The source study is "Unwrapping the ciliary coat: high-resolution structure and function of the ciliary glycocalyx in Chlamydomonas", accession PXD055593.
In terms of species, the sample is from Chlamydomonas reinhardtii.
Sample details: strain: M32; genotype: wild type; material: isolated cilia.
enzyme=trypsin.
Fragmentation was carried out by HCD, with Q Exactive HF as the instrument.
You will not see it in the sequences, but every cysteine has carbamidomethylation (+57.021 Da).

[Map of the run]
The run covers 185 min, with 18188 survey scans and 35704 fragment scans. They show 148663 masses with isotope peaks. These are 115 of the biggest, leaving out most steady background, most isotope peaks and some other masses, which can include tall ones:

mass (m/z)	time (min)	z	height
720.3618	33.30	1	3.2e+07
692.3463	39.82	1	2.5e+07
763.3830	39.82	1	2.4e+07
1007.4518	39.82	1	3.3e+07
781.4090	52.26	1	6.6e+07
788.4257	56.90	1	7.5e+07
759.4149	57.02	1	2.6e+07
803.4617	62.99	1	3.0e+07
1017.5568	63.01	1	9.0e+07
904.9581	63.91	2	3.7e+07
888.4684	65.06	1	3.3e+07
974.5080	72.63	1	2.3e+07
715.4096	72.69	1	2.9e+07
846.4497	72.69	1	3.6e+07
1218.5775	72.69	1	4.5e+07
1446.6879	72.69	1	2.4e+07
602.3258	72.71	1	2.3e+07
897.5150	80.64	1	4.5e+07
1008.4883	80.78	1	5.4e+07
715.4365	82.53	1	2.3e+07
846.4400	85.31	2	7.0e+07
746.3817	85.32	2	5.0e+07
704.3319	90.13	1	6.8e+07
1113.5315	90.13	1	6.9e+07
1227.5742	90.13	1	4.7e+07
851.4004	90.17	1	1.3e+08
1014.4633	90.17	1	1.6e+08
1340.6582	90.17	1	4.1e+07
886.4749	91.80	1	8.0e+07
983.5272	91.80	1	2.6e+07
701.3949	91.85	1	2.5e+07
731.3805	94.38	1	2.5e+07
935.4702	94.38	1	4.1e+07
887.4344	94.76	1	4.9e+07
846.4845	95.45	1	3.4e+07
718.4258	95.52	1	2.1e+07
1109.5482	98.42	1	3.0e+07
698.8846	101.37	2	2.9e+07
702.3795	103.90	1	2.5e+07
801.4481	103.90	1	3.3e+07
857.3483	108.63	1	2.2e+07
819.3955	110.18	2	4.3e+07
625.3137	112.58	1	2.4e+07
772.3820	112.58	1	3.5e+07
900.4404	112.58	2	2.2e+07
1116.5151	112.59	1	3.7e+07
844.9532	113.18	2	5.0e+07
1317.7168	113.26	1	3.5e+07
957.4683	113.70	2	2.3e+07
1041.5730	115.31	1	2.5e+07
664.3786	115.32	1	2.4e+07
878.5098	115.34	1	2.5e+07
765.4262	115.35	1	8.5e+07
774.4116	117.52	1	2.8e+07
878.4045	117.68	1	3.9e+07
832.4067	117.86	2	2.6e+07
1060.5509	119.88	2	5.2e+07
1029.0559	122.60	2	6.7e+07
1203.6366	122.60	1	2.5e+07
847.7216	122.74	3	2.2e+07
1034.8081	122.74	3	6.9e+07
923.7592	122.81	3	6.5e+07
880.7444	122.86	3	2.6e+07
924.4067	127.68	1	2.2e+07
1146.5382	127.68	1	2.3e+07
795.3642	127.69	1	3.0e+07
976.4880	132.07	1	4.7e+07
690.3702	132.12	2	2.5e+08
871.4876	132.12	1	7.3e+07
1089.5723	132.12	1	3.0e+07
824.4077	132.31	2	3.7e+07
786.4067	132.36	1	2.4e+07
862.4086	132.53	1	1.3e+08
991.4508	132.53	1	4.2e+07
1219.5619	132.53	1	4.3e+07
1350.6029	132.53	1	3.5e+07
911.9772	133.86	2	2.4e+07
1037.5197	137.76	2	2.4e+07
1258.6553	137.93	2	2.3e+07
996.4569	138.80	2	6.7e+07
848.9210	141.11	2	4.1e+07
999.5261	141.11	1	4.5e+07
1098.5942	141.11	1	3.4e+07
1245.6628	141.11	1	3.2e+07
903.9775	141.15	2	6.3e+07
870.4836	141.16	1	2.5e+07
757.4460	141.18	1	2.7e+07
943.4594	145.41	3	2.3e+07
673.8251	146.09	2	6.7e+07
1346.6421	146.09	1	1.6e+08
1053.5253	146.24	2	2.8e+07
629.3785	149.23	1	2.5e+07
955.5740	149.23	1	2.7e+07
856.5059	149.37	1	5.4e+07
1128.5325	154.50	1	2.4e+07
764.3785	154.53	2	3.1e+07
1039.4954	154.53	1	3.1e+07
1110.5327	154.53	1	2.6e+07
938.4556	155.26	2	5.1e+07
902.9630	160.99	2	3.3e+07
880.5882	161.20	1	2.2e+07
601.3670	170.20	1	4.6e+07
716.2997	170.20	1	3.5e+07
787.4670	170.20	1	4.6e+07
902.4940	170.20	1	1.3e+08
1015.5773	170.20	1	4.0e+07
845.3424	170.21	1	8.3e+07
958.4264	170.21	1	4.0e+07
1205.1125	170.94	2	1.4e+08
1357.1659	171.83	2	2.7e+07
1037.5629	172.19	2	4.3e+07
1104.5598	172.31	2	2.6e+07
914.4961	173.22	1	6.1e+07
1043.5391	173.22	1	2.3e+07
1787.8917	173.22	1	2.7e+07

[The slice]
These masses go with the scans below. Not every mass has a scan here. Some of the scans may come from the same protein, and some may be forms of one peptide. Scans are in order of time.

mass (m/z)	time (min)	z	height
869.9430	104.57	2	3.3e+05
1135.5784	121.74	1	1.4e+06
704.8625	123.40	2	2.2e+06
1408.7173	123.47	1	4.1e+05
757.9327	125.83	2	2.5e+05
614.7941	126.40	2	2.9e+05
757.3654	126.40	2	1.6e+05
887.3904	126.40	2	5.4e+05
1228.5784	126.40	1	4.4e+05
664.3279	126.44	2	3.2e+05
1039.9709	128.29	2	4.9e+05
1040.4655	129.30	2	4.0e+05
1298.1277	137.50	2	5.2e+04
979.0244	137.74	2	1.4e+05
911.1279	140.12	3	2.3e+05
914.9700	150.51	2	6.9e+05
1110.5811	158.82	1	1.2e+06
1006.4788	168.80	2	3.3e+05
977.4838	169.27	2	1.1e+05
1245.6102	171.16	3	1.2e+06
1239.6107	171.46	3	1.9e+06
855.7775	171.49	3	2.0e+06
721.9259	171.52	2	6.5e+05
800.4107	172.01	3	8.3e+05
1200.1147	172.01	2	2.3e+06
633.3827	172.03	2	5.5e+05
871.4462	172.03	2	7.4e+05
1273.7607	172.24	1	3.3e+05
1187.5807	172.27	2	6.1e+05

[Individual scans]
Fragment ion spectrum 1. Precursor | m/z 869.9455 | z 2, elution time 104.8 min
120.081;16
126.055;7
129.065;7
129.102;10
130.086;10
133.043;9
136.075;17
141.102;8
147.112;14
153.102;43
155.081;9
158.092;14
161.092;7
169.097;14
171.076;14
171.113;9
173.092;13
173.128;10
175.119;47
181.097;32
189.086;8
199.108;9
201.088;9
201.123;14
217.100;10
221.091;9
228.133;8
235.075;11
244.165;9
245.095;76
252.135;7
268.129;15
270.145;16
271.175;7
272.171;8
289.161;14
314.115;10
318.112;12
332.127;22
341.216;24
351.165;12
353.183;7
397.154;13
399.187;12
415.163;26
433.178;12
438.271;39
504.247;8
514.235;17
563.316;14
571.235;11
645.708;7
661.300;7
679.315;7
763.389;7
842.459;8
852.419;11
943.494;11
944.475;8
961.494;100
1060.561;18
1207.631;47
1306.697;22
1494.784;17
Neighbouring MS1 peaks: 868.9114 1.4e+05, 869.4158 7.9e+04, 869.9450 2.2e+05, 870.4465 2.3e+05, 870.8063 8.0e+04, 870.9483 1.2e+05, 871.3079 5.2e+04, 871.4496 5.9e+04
Proposed sequence: PM[Oxidation]STVFVPTAETSSLR, probability 99%
Fragment assignments: Imm-F = 120.081 | TA-H2O internal = 155.081 | y1-NH3 = 158.092 | ST-CO internal = 161.092 | ST-H2O internal = 171.076 | PT-CO internal = 171.113 | TA internal = 173.092 | TV-CO internal = 173.128 | y1 = 175.119 | b2-CH4SO = 181.097 | ST internal = 189.086 | PT internal = 199.108 | AE internal = 201.088 | TV internal = 201.123 | a2 = 217.100 | M[Oxidation]S internal = 235.075 | b2 = 245.095 | PTA-H2O internal = 252.135 | b3-CH4SO = 268.129 | PTA internal = 270.145 | y2-NH3 = 271.175 | b3-H2O = 314.115 | b3 = 332.127 | PTAE internal = 399.187 | b4-H2O = 415.163 | b4 = 433.178 | b5-H2O = 514.235 | y5 = 563.316 | b6-H2O = 661.300 | b6 = 679.315 | y7 = 763.389 | y9-NH3 = 944.475 | y9 = 961.494 | y10 = 1060.561 | y11 = 1207.631 | y12 = 1306.697 | y14 = 1494.784

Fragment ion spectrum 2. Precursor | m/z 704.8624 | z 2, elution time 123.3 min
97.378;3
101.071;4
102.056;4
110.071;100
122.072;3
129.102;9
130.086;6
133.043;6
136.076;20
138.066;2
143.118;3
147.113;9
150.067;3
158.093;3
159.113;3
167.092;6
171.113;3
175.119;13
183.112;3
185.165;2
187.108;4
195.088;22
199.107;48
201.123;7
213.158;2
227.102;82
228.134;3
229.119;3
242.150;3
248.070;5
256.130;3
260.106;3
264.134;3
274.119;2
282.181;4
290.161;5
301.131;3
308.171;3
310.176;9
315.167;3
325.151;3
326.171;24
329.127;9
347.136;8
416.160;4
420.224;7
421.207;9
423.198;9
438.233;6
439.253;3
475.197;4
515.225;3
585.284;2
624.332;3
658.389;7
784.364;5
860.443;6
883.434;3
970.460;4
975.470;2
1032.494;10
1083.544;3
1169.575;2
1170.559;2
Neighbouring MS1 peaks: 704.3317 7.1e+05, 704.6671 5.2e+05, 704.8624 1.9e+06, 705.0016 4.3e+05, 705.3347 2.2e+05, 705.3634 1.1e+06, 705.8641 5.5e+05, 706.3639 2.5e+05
Proposed sequence: PEVLSVCSVQYK, probability 99%
Fragment assignments: Imm-Q = 101.071 | Imm-E = 102.056 | y1-H2O = 129.102 | y1-NH3 = 130.086 | Imm-C(cam) = 133.043 | Imm-Y = 136.076 | y1 = 147.113 | SV-CO internal = 159.113 | LS-H2O internal = 183.112 | VL-CO internal = 185.165 | SV internal = 187.108 | a2 = 199.107 | LS internal = 201.123 | VL internal = 213.158 | b2 = 227.102 | VQ internal = 228.134 | EV internal = 229.119 | CS internal = 248.070 | VC internal = 260.106 | y2 = 310.176 | SVQ internal = 315.167 | b3 = 326.171 | SVC-H2O internal = 329.127 | SVC internal = 347.136 | y3-H2O = 420.224 | y3-NH3 = 421.207 | y3 = 438.233 | b4 = 439.253 | CSVQ internal = 475.197 | y5 = 624.332 | y6 = 784.364 | y7 = 883.434 | y8 = 970.460 | y9 = 1083.544

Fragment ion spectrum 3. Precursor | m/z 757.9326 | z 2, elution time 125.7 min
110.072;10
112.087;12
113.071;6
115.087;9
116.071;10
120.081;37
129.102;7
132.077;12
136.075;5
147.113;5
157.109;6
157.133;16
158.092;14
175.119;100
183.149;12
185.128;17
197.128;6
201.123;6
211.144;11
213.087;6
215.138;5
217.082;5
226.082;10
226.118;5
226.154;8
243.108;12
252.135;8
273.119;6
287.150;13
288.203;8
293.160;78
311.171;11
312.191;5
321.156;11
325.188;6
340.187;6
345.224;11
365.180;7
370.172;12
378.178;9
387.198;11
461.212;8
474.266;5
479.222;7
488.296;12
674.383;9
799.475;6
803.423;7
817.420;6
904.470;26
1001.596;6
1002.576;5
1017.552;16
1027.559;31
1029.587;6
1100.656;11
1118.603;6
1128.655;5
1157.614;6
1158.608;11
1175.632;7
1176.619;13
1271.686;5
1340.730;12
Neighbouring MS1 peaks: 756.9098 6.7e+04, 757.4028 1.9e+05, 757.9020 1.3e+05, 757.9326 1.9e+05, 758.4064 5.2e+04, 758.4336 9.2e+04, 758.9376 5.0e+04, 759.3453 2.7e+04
Proposed sequence: ALFRPITVMVPDR, probability 99%
Fragment assignments: Imm-R-NH3 = 112.087 | Imm-F = 120.081 | y1-H2O = 157.109 | a2 = 157.133 | y1-NH3 = 158.092 | y1 = 175.119 | b2 = 185.128 | y2-NH3 = 273.119 | PIT internal = 312.191 | y3-NH3 = 370.172 | y3 = 387.198 | b4 = 488.296 | b7 = 799.475 | y7 = 817.420 | a9 = 1001.596 | y9 = 1027.559 | b9 = 1029.587 | a10 = 1100.656 | b10 = 1128.655 | b12 = 1340.730

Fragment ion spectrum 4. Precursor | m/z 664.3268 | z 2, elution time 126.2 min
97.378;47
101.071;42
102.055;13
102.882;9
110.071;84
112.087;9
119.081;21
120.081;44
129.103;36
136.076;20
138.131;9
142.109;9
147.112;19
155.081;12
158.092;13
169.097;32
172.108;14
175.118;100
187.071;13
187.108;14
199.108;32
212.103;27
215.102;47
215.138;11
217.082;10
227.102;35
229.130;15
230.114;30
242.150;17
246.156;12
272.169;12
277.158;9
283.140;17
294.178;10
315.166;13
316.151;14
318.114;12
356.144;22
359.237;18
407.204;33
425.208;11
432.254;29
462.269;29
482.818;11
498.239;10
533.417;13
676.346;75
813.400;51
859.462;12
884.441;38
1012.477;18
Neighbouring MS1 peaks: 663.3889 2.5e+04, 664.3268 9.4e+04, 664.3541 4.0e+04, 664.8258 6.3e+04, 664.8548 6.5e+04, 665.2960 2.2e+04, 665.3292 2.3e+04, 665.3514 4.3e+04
Proposed sequence: VDTQAHGMELAR, probability 99%
Fragment assignments: Imm-Q = 101.071 | Imm-E = 102.055 | Imm-H = 110.071 | Imm-R-NH3 = 112.087 | y1-NH3 = 158.092 | y1 = 175.118 | a2 = 187.108 | TQ-H2O internal = 212.103 | b2 = 215.102 | DT internal = 217.082 | y2-NH3 = 229.130 | TQ internal = 230.114 | y2 = 246.156 | b3 = 316.151 | GME internal = 318.114 | y3 = 359.237 | y7 2+ = 407.204 | y9-NH3 2+ = 498.239 | y6 = 676.346 | y7 = 813.400 | y8 = 884.441

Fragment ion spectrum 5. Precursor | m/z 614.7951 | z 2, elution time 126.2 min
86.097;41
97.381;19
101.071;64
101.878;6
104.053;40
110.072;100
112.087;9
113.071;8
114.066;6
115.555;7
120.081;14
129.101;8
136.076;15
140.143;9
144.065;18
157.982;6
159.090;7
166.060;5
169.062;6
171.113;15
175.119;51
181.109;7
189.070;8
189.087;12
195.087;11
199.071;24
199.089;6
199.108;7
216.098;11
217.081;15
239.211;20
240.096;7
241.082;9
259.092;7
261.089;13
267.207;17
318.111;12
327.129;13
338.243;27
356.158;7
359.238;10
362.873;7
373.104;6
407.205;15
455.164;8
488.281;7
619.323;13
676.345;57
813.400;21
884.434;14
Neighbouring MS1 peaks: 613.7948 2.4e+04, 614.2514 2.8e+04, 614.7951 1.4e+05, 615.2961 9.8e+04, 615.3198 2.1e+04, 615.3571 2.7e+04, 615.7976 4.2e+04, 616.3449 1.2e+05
Compared with scan 4, this peptide measures about 99.06 Da lighter. The peaks in common include scan 4's y1, y3, y6, y7, y7 2+ and y8. Shifted by that mass: scan 4's b3 to 217.081 (b2 here).
Proposed sequence: DTQAHGMELAR, probability 99%
Fragment assignments: Imm-L/I = 86.097 | Imm-Q = 101.071 | Imm-M = 104.053 | Imm-H = 110.072 | Imm-R-NH3 = 112.087 | y1 = 175.119 | GM internal = 189.070 | a2 = 189.087 | HG internal = 195.087 | b2-H2O = 199.071 | b2 = 217.081 | ME internal = 261.089 | GME internal = 318.111 | b3-H2O = 327.129 | y3 = 359.238 | y7 2+ = 407.205 | y4 = 488.281 | y5 = 619.323 | y6 = 676.345 | y7 = 813.400 | y8 = 884.434

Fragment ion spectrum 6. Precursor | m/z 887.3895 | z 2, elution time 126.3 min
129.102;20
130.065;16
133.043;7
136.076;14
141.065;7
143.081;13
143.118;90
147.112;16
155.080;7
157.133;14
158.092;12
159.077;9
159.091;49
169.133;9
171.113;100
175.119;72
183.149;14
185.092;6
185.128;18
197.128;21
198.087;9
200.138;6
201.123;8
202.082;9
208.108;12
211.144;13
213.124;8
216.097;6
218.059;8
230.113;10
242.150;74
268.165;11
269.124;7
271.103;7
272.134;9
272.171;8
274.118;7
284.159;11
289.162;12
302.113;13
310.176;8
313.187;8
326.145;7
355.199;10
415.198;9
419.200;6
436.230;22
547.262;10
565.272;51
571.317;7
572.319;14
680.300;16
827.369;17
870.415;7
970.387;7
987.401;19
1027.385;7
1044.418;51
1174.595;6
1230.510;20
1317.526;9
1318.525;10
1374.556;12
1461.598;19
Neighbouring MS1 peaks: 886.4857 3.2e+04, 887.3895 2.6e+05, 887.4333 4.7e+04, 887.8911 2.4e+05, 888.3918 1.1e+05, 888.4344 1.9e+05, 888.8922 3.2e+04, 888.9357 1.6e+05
Proposed sequence: GLAASGSWGCFDEFNR, probability 99%
Fragment assignments: Imm-C(cam) = 133.043 | AS-H2O internal = 141.065 | AA internal = 143.081 | a2 = 143.118 | LA-CO internal = 157.133 | y1-NH3 = 158.092 | AS internal = 159.077 | Imm-W = 159.091 | b2 = 171.113 | y1 = 175.119 | LA internal = 185.128 | ASG-H2O internal = 198.087 | ASG internal = 216.097 | GC internal = 218.059 | AAS internal = 230.113 | b3 = 242.150 | y2-NH3 = 272.134 | SW internal = 274.118 | y2 = 289.162 | b4 = 313.187 | y3-NH3 = 419.200 | y3 = 436.230 | y4-H2O = 547.262 | y4 = 565.272 | y5 = 680.300 | y6 = 827.369 | y7 = 987.401 | y8-NH3 = 1027.385 | y8 = 1044.418 | y9 = 1230.510 | y10 = 1317.526 | y10 M+1 = 1318.525 | y11 = 1374.556 | y12 = 1461.598

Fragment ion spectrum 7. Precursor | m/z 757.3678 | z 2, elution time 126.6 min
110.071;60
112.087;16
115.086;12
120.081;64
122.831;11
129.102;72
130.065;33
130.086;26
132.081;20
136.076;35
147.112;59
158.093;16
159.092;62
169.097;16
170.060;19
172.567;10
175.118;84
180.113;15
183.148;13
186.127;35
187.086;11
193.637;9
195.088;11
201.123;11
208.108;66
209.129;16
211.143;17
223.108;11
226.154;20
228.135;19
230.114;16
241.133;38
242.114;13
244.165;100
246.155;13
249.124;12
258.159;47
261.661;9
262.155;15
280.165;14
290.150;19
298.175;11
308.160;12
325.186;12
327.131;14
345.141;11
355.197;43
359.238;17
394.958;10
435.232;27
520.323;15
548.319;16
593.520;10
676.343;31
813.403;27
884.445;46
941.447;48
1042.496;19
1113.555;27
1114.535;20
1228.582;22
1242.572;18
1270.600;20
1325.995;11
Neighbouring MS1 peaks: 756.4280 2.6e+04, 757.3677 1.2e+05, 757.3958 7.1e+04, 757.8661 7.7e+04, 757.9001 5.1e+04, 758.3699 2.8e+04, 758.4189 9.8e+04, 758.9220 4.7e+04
Compared with scan 4, this peptide measures about 186.08 Da heavier. Recurring here: that scan's y1, y2, y3, y6, y7 and y8.
Proposed sequence: WVDTQAHGMELAR, probability 99%
Fragment assignments: Imm-H = 110.071 | Imm-R-NH3 = 112.087 | y1-NH3 = 158.093 | Imm-W = 159.092 | y1 = 175.118 | y2 = 246.155 | a2 = 258.159 | DTQ-H2O internal = 327.131 | DTQ internal = 345.141 | y3 = 359.238 | y6 = 676.343 | y7 = 813.403 | y8 = 884.445 | y10 = 1113.555 | y11 = 1228.582

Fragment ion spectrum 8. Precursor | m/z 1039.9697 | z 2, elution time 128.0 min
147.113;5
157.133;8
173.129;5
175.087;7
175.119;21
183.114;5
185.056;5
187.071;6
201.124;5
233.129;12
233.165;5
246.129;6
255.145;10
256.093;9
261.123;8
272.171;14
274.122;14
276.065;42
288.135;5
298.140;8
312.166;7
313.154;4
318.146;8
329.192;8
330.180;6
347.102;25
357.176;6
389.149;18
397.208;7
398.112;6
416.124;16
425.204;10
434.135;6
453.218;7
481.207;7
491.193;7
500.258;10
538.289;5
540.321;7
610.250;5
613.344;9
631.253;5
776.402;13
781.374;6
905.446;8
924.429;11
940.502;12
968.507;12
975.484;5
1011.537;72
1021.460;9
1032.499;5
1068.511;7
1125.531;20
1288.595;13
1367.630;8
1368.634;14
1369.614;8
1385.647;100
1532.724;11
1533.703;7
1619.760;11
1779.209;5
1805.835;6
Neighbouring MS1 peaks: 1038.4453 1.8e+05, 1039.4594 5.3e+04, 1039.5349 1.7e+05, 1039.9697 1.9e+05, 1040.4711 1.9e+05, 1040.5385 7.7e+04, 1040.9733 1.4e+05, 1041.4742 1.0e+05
Proposed sequence: ICDASFPYGYEYLGNGPR, probability 99%
Fragment assignments: y1 = 175.119 | DA internal = 187.071 | PY-CO internal = 233.129 | a2 = 246.129 | y2-NH3 = 255.145 | PY internal = 261.123 | y2 = 272.171 | b2 = 274.122 | CD internal = 276.065 | y3-NH3 = 312.166 | PYG internal = 318.146 | y3 = 329.192 | CDA internal = 347.102 | b3 = 389.149 | CDAS internal = 434.135 | PYGY internal = 481.207 | y5 = 500.258 | PYGYE internal = 610.250 | y6 = 613.344 | y7 = 776.402 | y8 = 905.446 | y9 = 1068.511 | y10 = 1125.531 | y11 = 1288.595 | y12-H2O = 1367.630 | y12 = 1385.647 | y13 = 1532.724 | y14 = 1619.760

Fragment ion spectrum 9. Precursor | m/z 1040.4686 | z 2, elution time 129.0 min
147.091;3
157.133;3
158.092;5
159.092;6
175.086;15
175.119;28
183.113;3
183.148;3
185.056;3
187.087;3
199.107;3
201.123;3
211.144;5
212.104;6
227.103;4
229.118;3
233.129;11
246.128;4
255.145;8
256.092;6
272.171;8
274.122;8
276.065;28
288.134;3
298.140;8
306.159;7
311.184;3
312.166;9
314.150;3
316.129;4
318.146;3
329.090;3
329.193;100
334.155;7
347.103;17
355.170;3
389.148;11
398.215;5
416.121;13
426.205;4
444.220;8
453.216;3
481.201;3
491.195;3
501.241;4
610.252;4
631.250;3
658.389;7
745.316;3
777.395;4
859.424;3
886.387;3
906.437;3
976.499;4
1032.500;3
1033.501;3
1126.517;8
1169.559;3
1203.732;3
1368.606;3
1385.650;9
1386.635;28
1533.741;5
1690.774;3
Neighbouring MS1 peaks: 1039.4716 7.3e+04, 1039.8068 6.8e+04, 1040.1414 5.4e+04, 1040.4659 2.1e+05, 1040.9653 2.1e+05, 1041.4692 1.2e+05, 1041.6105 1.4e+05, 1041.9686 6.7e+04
Compared with scan 8, this peptide measures about 1.00 Da heavier. Recurring here: scan 8's b2, b3, y1, y2 and y3. Moved by the same mass: scan 8's y7 to 777.395, y8 to 906.437, y10 to 1126.517, y12 to 1386.635.
Proposed sequence: ICDASFPYGYEYLGN[Deamidated]GPR, probability 99%
Fragment assignments: y1-NH3 = 158.092 | y1 = 175.119 | a2 = 246.128 | y2-NH3 = 255.145 | y2 = 272.171 | b2 = 274.122 | CD internal = 276.065 | y3-H2O = 311.184 | y3-NH3 = 312.166 | PYG internal = 318.146 | y3 = 329.193 | CDA internal = 347.103 | b3 = 389.148 | y4 = 444.220 | y5 = 501.241 | PYGYE internal = 610.252 | y7 = 777.395 | y8 = 906.437 | y10 = 1126.517 | y12 = 1386.635

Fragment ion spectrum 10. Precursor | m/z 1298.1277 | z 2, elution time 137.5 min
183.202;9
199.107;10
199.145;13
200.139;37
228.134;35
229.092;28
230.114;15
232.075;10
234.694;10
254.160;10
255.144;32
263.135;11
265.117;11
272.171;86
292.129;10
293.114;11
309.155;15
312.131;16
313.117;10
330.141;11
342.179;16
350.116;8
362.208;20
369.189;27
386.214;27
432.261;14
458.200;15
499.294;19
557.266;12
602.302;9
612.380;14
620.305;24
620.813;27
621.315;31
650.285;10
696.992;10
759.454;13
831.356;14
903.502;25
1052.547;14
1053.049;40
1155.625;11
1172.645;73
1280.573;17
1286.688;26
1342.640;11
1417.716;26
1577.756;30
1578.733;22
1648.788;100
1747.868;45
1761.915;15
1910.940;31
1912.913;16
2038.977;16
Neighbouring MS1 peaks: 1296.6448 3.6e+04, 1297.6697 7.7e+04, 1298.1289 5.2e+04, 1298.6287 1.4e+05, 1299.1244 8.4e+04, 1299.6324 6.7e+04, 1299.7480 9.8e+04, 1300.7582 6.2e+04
Proposed sequence: NINNTQYVACMNPTAGSFIINPR, probability 99%
Fragment assignments: PT internal = 199.107 | a2 = 200.139 | b2 = 228.134 | NN internal = 229.092 | TQ internal = 230.114 | AC internal = 232.075 | y2-H2O = 254.160 | y2-NH3 = 255.144 | y2 = 272.171 | QY internal = 292.129 | NNT-H2O internal = 312.131 | NNT internal = 330.141 | b3 = 342.179 | y3-NH3 = 369.189 | y3 = 386.214 | NNTQ internal = 458.200 | y4 = 499.294 | b5 = 557.266 | y5 = 612.380 | y6 = 759.454 | b7-NH3 = 831.356 | y8 = 903.502 | y11-NH3 = 1155.625 | y11 = 1172.645 | y12 = 1286.688 | y13 = 1417.716 | y14 = 1577.756 | y15 = 1648.788 | y16 = 1747.868 | y17 = 1910.940 | y18 = 2038.977

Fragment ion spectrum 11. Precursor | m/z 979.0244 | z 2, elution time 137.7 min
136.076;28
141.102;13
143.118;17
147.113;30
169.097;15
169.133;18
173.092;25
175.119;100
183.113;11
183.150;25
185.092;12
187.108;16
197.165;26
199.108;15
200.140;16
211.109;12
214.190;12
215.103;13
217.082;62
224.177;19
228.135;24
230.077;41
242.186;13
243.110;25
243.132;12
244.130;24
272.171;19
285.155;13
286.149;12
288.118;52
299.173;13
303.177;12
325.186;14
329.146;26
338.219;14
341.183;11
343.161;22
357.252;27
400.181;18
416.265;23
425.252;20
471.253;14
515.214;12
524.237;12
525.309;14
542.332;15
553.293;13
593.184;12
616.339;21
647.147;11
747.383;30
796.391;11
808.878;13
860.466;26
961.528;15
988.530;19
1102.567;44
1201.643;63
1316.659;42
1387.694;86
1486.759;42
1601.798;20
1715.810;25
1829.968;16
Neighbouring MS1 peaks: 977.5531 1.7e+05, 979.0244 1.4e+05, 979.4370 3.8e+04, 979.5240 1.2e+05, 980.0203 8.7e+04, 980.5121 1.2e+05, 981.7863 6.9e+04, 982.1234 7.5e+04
Proposed sequence: KLNDVADVNQIMAEIQR, probability 90%
Fragment assignments: y1 = 175.119 | DV-CO internal = 187.108 | LN-CO internal = 200.140 | a2 = 214.190 | DV internal = 215.103 | b2-H2O = 224.177 | LN internal = 228.135 | ND internal = 230.077 | b2 = 242.186 | NQ internal = 243.110 | EI internal = 243.132 | y2-NH3 = 286.149 | y2 = 303.177 | NDV internal = 329.146 | b3-H2O = 338.219 | LND internal = 343.161 | NDVA internal = 400.181 | y3 = 416.265 | b4 = 471.253 | b5-NH3 = 553.293 | y5 = 616.339 | y6 = 747.383 | y7 = 860.466 | y8 = 988.530 | y9 = 1102.567 | y10 = 1201.643 | y11 = 1316.659 | y12 = 1387.694 | y13 = 1486.759 | y14 = 1601.798 | y15 = 1715.810

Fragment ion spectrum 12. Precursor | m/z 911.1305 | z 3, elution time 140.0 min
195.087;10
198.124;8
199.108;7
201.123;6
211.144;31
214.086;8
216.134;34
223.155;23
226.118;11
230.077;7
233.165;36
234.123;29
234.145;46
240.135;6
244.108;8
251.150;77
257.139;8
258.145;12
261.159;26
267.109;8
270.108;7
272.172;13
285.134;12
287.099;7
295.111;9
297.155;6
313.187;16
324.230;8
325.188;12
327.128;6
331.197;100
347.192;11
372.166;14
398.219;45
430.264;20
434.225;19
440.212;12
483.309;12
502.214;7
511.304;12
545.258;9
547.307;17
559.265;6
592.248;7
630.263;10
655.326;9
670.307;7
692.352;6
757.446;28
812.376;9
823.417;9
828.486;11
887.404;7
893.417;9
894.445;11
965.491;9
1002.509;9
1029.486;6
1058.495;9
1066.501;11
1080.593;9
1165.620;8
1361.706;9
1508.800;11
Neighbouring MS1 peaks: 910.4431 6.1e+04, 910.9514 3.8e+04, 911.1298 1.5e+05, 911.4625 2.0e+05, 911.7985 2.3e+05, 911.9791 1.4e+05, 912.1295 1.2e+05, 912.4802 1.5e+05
Proposed sequence: LFLHGGM[Oxidation]DAASKPLNDGWLFDVPSK, probability 90%
Fragment assignments: y2-H2O = 216.134 | a2 = 233.165 | y2 = 234.145 | b2 = 261.159 | NDG internal = 287.099 | y3-H2O = 313.187 | PLN internal = 325.188 | y3 = 331.197 | y4 = 430.264 | PLND internal = 440.212 | a4 = 483.309 | b4 = 511.304 | y6 = 692.352 | b8 = 887.404 | b9-CH4SO = 894.445 | b10 = 1029.486
Apparently also in the isolation window: IHFM[Oxidation]LSSYAPIISAEK (2+, m/z 911.98): b2 = 251.150 | y3 = 347.192 | b3 = 398.219 | y4 = 434.225 | y5 = 547.307 | y7 = 757.446 | y8 = 828.486 | b9 = 1066.501

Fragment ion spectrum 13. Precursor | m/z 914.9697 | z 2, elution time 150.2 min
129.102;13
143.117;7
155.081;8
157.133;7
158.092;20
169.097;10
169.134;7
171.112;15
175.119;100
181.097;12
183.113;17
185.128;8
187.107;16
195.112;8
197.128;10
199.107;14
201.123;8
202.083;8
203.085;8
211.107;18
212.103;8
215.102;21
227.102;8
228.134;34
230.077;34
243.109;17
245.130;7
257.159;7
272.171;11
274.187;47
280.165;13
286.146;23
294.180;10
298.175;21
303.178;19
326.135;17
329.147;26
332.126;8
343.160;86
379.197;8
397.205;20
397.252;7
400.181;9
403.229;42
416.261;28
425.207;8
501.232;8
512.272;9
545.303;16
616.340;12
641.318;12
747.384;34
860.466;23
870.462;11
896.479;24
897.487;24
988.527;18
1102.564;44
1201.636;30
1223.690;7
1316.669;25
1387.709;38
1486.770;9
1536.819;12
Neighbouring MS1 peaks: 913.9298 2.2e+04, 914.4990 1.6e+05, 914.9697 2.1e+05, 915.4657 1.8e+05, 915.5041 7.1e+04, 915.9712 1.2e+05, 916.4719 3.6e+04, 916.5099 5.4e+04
Against scan 11, this peptide measures about 128.11 Da lighter. Recurring here: scan 11's y6, y7, y8, y9, y10, y11, y12 and y13.
Proposed sequence: LNDVADVNQIMAEIQR, probability 99%
Fragment assignments: VA-CO internal = 143.117 | y1-NH3 = 158.092 | VA internal = 171.112 | y1 = 175.119 | DV-CO internal = 187.107 | ND-CO internal = 202.083 | MA internal = 203.085 | b2-NH3 = 211.107 | DV internal = 215.102 | b2 = 228.134 | ND internal = 230.077 | NQ internal = 243.109 | IM internal = 245.130 | y2-NH3 = 286.146 | y2 = 303.178 | b3-NH3 = 326.135 | NDV internal = 329.147 | MAE internal = 332.126 | b3 = 343.160 | NDVA internal = 400.181 | y3 = 416.261 | b4-NH3 = 425.207 | y4 = 545.303 | y5 = 616.340 | y6 = 747.384 | y7 = 860.466 | y8 = 988.527 | y9 = 1102.564 | y10 = 1201.636 | y11 = 1316.669 | y12 = 1387.709 | y13 = 1486.770

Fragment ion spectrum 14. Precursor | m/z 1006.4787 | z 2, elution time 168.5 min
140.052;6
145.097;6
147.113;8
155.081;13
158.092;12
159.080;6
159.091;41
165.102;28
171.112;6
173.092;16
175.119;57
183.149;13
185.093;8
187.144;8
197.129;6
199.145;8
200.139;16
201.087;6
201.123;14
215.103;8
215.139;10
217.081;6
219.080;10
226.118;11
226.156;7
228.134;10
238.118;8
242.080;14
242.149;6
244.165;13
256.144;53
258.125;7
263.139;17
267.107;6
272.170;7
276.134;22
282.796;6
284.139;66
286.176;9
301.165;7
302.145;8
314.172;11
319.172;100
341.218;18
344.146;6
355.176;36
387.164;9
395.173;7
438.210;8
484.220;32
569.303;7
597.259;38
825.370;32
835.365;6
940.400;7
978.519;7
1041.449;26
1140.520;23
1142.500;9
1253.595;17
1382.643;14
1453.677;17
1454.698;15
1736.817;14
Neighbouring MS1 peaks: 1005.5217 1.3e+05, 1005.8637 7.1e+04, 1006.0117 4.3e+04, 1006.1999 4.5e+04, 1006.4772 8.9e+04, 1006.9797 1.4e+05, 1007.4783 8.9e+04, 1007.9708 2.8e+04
Proposed sequence: FQPWAELVTDIDYDGSR, probability 99%
Fragment assignments: y1-NH3 = 158.092 | Imm-W = 159.091 | AE-CO internal = 173.092 | y1 = 175.119 | AE internal = 201.087 | VT internal = 201.123 | TD internal = 217.081 | QP internal = 226.118 | PW-CO internal = 256.144 | b2-H2O = 258.125 | b2 = 276.134 | PW internal = 284.139 | y3-H2O = 301.165 | y3-NH3 = 302.145 | AEL internal = 314.172 | y3 = 319.172 | DID internal = 344.146 | b3-H2O = 355.176 | WAE internal = 387.164 | PWAE internal = 484.220 | y5 = 597.259 | y7 = 825.370 | y8 = 940.400 | y9 = 1041.449 | y10 = 1140.520 | y11 = 1253.595 | y12 = 1382.643 | y13 = 1453.677 | y15 = 1736.817

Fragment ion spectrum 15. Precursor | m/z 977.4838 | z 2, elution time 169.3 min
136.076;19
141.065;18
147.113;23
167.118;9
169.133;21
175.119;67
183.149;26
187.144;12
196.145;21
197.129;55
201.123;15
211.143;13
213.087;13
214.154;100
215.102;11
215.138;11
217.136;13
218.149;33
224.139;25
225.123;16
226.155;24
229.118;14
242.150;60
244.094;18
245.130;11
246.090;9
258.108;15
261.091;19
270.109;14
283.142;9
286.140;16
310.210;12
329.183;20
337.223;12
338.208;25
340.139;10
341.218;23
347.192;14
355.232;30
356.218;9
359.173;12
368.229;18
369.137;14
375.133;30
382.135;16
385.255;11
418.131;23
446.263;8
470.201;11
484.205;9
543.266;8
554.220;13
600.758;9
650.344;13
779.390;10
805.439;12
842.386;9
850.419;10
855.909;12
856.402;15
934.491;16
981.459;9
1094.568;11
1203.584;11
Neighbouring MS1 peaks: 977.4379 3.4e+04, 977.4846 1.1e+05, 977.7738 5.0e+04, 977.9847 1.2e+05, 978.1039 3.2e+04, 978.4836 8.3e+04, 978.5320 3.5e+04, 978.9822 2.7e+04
Proposed sequence: QLIMENMLMAEGFVEAK, probability 99%
Fragment assignments: y1 = 147.113 | y2-NH3 = 201.123 | a2 = 214.154 | y2 = 218.149 | b2-H2O = 224.139 | b2-NH3 = 225.123 | b2 = 242.150 | AEG internal = 258.108 | y3-H2O = 329.183 | b3-H2O = 337.223 | b3-NH3 = 338.208 | y3 = 347.192 | b3 = 355.232 | NML internal = 359.173 | MEN internal = 375.133 | y4 = 446.263 | y6 = 650.344 | y7 = 779.390 | b7-H2O = 842.386 | y8 = 850.419 | y9 = 981.459 | y10 = 1094.568

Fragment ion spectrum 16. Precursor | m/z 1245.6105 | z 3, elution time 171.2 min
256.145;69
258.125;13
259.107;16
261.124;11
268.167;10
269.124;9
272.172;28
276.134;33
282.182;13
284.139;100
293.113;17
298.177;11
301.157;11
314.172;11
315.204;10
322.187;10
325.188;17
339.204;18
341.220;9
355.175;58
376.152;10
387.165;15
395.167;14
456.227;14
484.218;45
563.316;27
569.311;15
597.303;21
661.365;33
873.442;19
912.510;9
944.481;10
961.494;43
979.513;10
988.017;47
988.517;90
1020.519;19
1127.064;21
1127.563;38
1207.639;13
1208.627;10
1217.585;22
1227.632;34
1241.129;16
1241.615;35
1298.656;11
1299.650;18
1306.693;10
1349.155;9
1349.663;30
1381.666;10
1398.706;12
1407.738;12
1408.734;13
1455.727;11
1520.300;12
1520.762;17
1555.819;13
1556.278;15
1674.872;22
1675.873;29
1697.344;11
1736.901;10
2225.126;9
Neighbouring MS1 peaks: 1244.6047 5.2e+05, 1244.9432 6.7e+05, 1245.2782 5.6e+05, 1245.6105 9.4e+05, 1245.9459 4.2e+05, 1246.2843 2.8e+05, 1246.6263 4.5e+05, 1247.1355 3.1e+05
Proposed sequence: FQPWAELVTDIDYDGSRPM[Oxidation]STVFVPTAETSSLR via the M+3 peak, probability 55%
Fragment assignments: b2-H2O = 258.125 | b2-NH3 = 259.107 | b2 = 276.134 | b3-H2O = 355.175 | y5 = 563.316 | y9-NH3 = 944.481 | y9 = 961.494 | y11 = 1207.639 | y12 = 1306.693 | y13 = 1407.738 | y13 M+1 = 1408.734 | y16-CH4SO = 1674.872 | y16-CH4SO M+1 = 1675.873

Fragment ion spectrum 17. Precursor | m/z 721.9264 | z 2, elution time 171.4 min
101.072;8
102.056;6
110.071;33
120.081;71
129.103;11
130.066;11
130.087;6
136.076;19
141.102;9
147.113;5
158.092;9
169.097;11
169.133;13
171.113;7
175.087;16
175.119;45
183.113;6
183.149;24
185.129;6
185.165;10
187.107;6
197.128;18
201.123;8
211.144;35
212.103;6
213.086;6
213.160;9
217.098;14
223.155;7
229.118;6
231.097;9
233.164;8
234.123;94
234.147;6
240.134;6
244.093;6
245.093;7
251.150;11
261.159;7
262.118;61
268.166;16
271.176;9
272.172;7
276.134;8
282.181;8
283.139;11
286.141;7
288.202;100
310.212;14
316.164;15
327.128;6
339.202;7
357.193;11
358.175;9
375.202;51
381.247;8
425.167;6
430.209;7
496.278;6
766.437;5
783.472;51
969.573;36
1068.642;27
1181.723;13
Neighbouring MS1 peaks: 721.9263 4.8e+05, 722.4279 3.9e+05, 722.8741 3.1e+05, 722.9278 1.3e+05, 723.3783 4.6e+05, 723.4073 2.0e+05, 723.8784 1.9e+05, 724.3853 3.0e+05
Proposed sequence: NFLVSVPLVADLR, probability 99%
Fragment assignments: Imm-F = 120.081 | y1-NH3 = 158.092 | VS-H2O internal = 169.097 | VP-CO internal = 169.133 | VA internal = 171.113 | y1 = 175.119 | PL-CO internal = 183.149 | LV-CO internal = 185.165 | VS internal = 187.107 | VP internal = 197.128 | DL-CO internal = 201.123 | PL internal = 211.144 | LV internal = 213.160 | DL internal = 229.118 | FL-CO internal = 233.164 | a2 = 234.123 | b2-NH3 = 245.093 | FL internal = 261.159 | b2 = 262.118 | y2-NH3 = 271.176 | VAD internal = 286.141 | y2 = 288.202 | VPL internal = 310.212 | b3-H2O = 357.193 | b3-NH3 = 358.175 | b3 = 375.202 | PLVA internal = 381.247 | PLVAD internal = 496.278 | y7-NH3 = 766.437 | y7 = 783.472 | b9 = 969.573 | y10 = 1068.642 | y11 = 1181.723

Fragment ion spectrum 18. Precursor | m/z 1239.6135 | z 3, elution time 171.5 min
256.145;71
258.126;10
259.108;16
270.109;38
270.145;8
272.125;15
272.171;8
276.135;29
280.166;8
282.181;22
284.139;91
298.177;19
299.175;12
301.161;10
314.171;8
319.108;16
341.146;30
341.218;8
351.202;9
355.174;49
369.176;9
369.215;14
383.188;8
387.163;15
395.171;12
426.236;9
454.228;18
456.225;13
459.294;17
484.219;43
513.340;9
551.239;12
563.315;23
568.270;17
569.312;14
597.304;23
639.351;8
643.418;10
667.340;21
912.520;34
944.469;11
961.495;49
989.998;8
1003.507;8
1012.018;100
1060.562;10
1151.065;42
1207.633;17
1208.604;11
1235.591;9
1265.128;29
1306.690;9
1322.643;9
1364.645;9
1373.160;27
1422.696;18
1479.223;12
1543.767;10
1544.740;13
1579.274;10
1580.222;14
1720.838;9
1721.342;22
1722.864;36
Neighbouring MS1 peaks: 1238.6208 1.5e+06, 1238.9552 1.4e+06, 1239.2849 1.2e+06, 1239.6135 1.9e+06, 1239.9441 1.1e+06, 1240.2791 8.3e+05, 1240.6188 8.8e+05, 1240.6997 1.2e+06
Proposed sequence: FQPWAELVTDIDYDGSRPMSTVFVPTAETSSLR via the M+1 peak, probability 99%
Fragment assignments: PW-CO internal = 256.145 | b2-H2O = 258.126 | b2-NH3 = 259.108 | PTA internal = 270.145 | b2 = 276.135 | VPT-H2O internal = 280.166 | PW internal = 284.139 | VPT internal = 298.177 | GSR internal = 301.161 | AEL internal = 314.171 | b3-H2O = 355.174 | VPTA internal = 369.215 | PWAE internal = 484.219 | y5 = 563.315 | PWAEL internal = 597.304 | y9-NH3 = 944.469 | y9 = 961.495 | y19-NH3 2+ = 1003.507 | y19 2+ = 1012.018 | y10 = 1060.562 | y21 2+ = 1151.065 | y11 = 1207.633 | y23 2+ = 1265.128 | y12 = 1306.690 | y24 2+ = 1322.643 | y25-NH3 2+ = 1364.645 | y25 2+ = 1373.160 | y26 2+ = 1422.696 | y27 2+ = 1479.223 | y28 2+ = 1543.767 | y29 2+ = 1579.274 | y31 2+ = 1720.838 | y31 2+ M+1 = 1721.342 | y16 = 1722.864

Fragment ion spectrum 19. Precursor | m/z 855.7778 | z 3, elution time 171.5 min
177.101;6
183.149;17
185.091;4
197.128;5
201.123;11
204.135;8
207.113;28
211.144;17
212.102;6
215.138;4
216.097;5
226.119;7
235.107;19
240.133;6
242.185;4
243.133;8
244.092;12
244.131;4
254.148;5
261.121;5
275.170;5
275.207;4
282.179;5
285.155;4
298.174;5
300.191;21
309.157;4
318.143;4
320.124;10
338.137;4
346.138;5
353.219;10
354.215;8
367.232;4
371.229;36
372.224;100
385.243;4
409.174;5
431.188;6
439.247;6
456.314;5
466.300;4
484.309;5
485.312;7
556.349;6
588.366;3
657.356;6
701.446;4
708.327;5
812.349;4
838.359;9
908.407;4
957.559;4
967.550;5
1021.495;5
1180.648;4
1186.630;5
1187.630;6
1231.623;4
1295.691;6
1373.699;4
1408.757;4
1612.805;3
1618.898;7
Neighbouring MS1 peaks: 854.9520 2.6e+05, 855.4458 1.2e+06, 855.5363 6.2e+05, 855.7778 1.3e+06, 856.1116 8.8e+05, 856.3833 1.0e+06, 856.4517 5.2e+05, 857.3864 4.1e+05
Proposed sequence: YATGFDGAYPLLDAAAHELAELKK via the M+1 peak, probability 90%
Fragment assignments: a2 = 207.113 | b2 = 235.107 | y2 = 275.207 | b3-H2O = 318.143 | y5 = 588.366 | y6 = 701.446 | y8 = 967.550 | y11 = 1180.648 | y12 = 1295.691 | y13 = 1408.757 | y15 = 1618.898

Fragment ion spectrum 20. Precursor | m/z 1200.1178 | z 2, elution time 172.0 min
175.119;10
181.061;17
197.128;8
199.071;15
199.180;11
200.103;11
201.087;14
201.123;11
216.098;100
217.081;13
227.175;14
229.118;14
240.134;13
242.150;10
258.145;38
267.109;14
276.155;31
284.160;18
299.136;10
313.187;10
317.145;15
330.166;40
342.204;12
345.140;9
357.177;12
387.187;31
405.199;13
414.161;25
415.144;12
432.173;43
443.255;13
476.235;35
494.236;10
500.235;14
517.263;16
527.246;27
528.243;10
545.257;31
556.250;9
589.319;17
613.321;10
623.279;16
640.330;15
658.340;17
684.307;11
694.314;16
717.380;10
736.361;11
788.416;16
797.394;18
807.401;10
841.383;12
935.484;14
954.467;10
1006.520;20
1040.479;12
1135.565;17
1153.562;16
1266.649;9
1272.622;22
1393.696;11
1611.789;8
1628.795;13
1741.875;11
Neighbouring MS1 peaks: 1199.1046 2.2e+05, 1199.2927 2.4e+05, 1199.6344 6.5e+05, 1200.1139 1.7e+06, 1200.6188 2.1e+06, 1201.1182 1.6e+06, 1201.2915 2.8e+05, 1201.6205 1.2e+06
Proposed sequence: SQTDLLIDQLHEAFAQLAEEK, probability 99%
Fragment assignments: b2-NH3 = 199.071 | LL-CO internal = 199.180 | AQ internal = 200.103 | EA internal = 201.087 | DL-CO internal = 201.123 | b2 = 216.098 | TD internal = 217.081 | LL internal = 227.175 | DL internal = 229.118 | QL internal = 242.150 | y2-H2O = 258.145 | HE internal = 267.109 | y2 = 276.155 | b3-H2O = 299.136 | AQL internal = 313.187 | b3 = 317.145 | TDL internal = 330.166 | DLL internal = 342.204 | QTD internal = 345.140 | IDQ internal = 357.177 | y3-H2O = 387.187 | y3 = 405.199 | b4-H2O = 414.161 | b4-NH3 = 415.144 | b4 = 432.173 | y4 = 476.235 | DQLH internal = 494.236 | a5 = 517.263 | b5-H2O = 527.246 | b5 = 545.257 | y5 = 589.319 | b6-H2O = 640.330 | b6 = 658.340 | y6 = 717.380 | y7 = 788.416 | b14-H2O 2+ = 797.394 | y8 = 935.484 | y9 = 1006.520 | y10 = 1135.565 | y11 = 1272.622 | b12 = 1393.696 | b14 = 1611.789 | y14 = 1628.795 | y15 = 1741.875

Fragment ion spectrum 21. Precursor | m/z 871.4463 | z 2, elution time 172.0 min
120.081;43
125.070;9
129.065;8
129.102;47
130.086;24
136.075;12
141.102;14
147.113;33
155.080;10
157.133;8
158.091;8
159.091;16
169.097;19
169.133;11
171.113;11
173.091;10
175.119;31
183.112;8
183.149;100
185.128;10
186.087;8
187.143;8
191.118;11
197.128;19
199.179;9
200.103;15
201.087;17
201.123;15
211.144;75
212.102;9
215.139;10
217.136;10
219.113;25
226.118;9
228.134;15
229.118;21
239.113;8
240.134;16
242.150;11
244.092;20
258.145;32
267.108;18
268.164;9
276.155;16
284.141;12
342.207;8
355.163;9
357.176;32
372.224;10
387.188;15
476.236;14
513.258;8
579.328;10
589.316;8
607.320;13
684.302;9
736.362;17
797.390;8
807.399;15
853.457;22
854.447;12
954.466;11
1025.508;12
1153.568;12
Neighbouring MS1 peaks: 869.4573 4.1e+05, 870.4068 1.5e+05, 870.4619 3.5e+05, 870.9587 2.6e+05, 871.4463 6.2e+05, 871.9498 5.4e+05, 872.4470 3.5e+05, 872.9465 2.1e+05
Against scan 20, this peptide measures about 657.34 Da lighter. The two peak together, so the shorter may have broken off the longer in the ion source. The peaks in common include that scan's y2, y4 and y5. Shifted by that mass: that scan's b12 to 736.362 (b6 here), b14 to 954.466 (b8 here).
Proposed sequence: IDQLHEAFAQLAEEK, probability 99%
Fragment assignments: Imm-F = 120.081 | y1-H2O = 129.102 | y1-NH3 = 130.086 | y1 = 147.113 | a2 = 201.123 | b2 = 229.118 | y2-H2O = 258.145 | y2 = 276.155 | b3 = 357.176 | y3-H2O = 387.188 | y4 = 476.236 | b9 2+ = 513.258 | a5 = 579.328 | y5 = 589.316 | b5 = 607.320 | b6 = 736.362 | b7 = 807.399 | b8 = 954.466 | b9 = 1025.508 | b10 = 1153.568

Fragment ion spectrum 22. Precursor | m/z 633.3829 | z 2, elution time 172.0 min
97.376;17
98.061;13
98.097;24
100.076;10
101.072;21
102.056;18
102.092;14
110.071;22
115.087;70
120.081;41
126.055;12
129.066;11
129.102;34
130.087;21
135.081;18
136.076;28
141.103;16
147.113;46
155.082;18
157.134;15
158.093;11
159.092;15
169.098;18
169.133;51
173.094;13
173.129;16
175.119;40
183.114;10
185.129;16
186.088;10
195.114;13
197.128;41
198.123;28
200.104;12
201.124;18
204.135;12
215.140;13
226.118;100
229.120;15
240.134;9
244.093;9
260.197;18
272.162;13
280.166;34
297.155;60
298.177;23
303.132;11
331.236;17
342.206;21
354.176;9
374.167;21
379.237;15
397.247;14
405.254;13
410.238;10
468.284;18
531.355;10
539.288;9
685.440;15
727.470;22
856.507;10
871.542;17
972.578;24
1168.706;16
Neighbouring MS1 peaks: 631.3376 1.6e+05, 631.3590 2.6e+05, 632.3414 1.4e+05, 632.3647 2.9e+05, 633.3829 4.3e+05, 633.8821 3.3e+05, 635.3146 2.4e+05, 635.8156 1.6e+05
Proposed sequence: PQAIEPVTVAIK, probability 99%
Fragment assignments: Imm-Q = 101.072 | Imm-E = 102.056 | y1-H2O = 129.102 | y1-NH3 = 130.087 | y1 = 147.113 | a2 = 198.123 | b2 = 226.118 | y2 = 260.197 | TVA internal = 272.162 | PVT-H2O internal = 280.166 | b3 = 297.155 | PVT internal = 298.177 | y3 = 331.236 | PVTV internal = 397.247 | b4 = 410.238 | PVTVA internal = 468.284 | y5 = 531.355 | b5 = 539.288 | y7 = 727.470 | y8 = 856.507 | y11 = 1168.706

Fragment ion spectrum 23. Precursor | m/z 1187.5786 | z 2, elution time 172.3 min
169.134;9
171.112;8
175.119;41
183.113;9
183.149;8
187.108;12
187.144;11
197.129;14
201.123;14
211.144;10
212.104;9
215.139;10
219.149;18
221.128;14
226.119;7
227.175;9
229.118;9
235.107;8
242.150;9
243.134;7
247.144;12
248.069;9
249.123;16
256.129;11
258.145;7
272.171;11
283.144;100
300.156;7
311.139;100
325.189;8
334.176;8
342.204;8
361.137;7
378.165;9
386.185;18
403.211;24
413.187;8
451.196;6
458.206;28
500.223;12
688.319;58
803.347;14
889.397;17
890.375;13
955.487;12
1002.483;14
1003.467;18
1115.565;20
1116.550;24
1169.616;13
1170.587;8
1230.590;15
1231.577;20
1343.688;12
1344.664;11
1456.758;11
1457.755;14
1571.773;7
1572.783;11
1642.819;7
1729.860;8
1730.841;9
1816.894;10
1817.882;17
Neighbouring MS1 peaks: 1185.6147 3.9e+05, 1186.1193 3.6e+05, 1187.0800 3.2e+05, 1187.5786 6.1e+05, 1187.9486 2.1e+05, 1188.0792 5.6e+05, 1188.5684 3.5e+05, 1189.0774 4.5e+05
Proposed sequence: FYFVSSADLLDILSN[Deamidated]GNNPMR, probability 90%
Fragment assignments: y1 = 175.119 | LS-H2O internal = 183.113 | VS internal = 187.108 | LS internal = 201.123 | NP internal = 212.104 | FV-CO internal = 219.149 | LL internal = 227.175 | DL internal = 229.118 | FV internal = 247.144 | a2 = 283.144 | ADL internal = 300.156 | b2 = 311.139 | FVS internal = 334.176 | DLL internal = 342.204 | SSAD internal = 361.137 | y3-NH3 = 386.185 | y3 = 403.211 | b3 = 458.206 | y4-NH3 = 500.223 | y6 = 688.319 | y7 = 803.347 | y8 = 890.375 | y9 = 1003.467 | y10 = 1116.550 | y11 = 1231.577 | y12 = 1344.664 | y13 = 1457.755 | b14 = 1571.773 | y14 = 1572.783 | y16 = 1730.841 | y17 = 1817.882

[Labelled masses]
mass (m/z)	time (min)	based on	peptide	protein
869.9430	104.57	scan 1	PM[Oxidation]STVFVPTAETSSLR	ODA11
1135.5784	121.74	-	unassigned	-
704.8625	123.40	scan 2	PEVLSVCSVQYK	ODA11
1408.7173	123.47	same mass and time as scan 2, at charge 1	PEVLSVCSVQYK	ODA11
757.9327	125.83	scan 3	ALFRPITVMVPDR	ODA11
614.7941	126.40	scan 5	DTQAHGMELAR	ODA11
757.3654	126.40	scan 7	WVDTQAHGMELAR	ODA11
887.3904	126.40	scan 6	GLAASGSWGCFDEFNR	ODA11
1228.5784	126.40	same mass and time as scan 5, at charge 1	DTQAHGMELAR	ODA11
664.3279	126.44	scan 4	VDTQAHGMELAR	ODA11
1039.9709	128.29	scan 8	ICDASFPYGYEYLGNGPR	ODA11
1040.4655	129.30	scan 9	ICDASFPYGYEYLGN[Deamidated]GPR	ODA11
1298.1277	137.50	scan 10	NINNTQYVACMNPTAGSFIINPR	ODA11
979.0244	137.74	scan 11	KLNDVADVNQIMAEIQR	ODA11
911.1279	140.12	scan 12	LFLHGGM[Oxidation]DAASKPLNDGWLFDVPSK	ODA11
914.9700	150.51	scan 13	LNDVADVNQIMAEIQR	ODA11
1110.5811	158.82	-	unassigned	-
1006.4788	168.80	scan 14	FQPWAELVTDIDYDGSR	ODA11
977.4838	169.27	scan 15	QLIMENMLMAEGFVEAK	ODA11
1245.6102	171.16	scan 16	FQPWAELVTDIDYDGSRPM[Oxidation]STVFVPTAETSSLR via the M+3 peak (uncertain)	ODA11, if the peptide is right
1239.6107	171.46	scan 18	FQPWAELVTDIDYDGSRPMSTVFVPTAETSSLR via the M+1 peak	ODA11
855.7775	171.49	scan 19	YATGFDGAYPLLDAAAHELAELKK via the M+1 peak	ODA11
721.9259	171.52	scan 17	NFLVSVPLVADLR	ODA11
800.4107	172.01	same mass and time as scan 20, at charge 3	SQTDLLIDQLHEAFAQLAEEK	ODA11
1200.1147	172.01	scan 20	SQTDLLIDQLHEAFAQLAEEK	ODA11
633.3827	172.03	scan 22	PQAIEPVTVAIK	ODA11
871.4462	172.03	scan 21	IDQLHEAFAQLAEEK	ODA11
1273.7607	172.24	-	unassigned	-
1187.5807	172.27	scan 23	FYFVSSADLLDILSN[Deamidated]GNNPMR	ODA11

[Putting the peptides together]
- Scans 1, 2, 3, 4, 5, 6, 7, 8, 9, 10, 11, 12, 13, 14, 15, 17, 18, 19, 20, 21, 22 and 23: 21 peptides of Dynein alpha chain, flagellar outer arm (ODA11, Q39610). These scans cover residues 865-889, 963-975, 1003-1023, 1092-1115, 1130-1141, 1213-1225, 1350-1366, 1453-1473, 1671-1688, 1757-1772, 1775-1786, 1856-1885, 2320-2352 and 2474-2496 of its 4499 residues. Scan 16 may belong here too.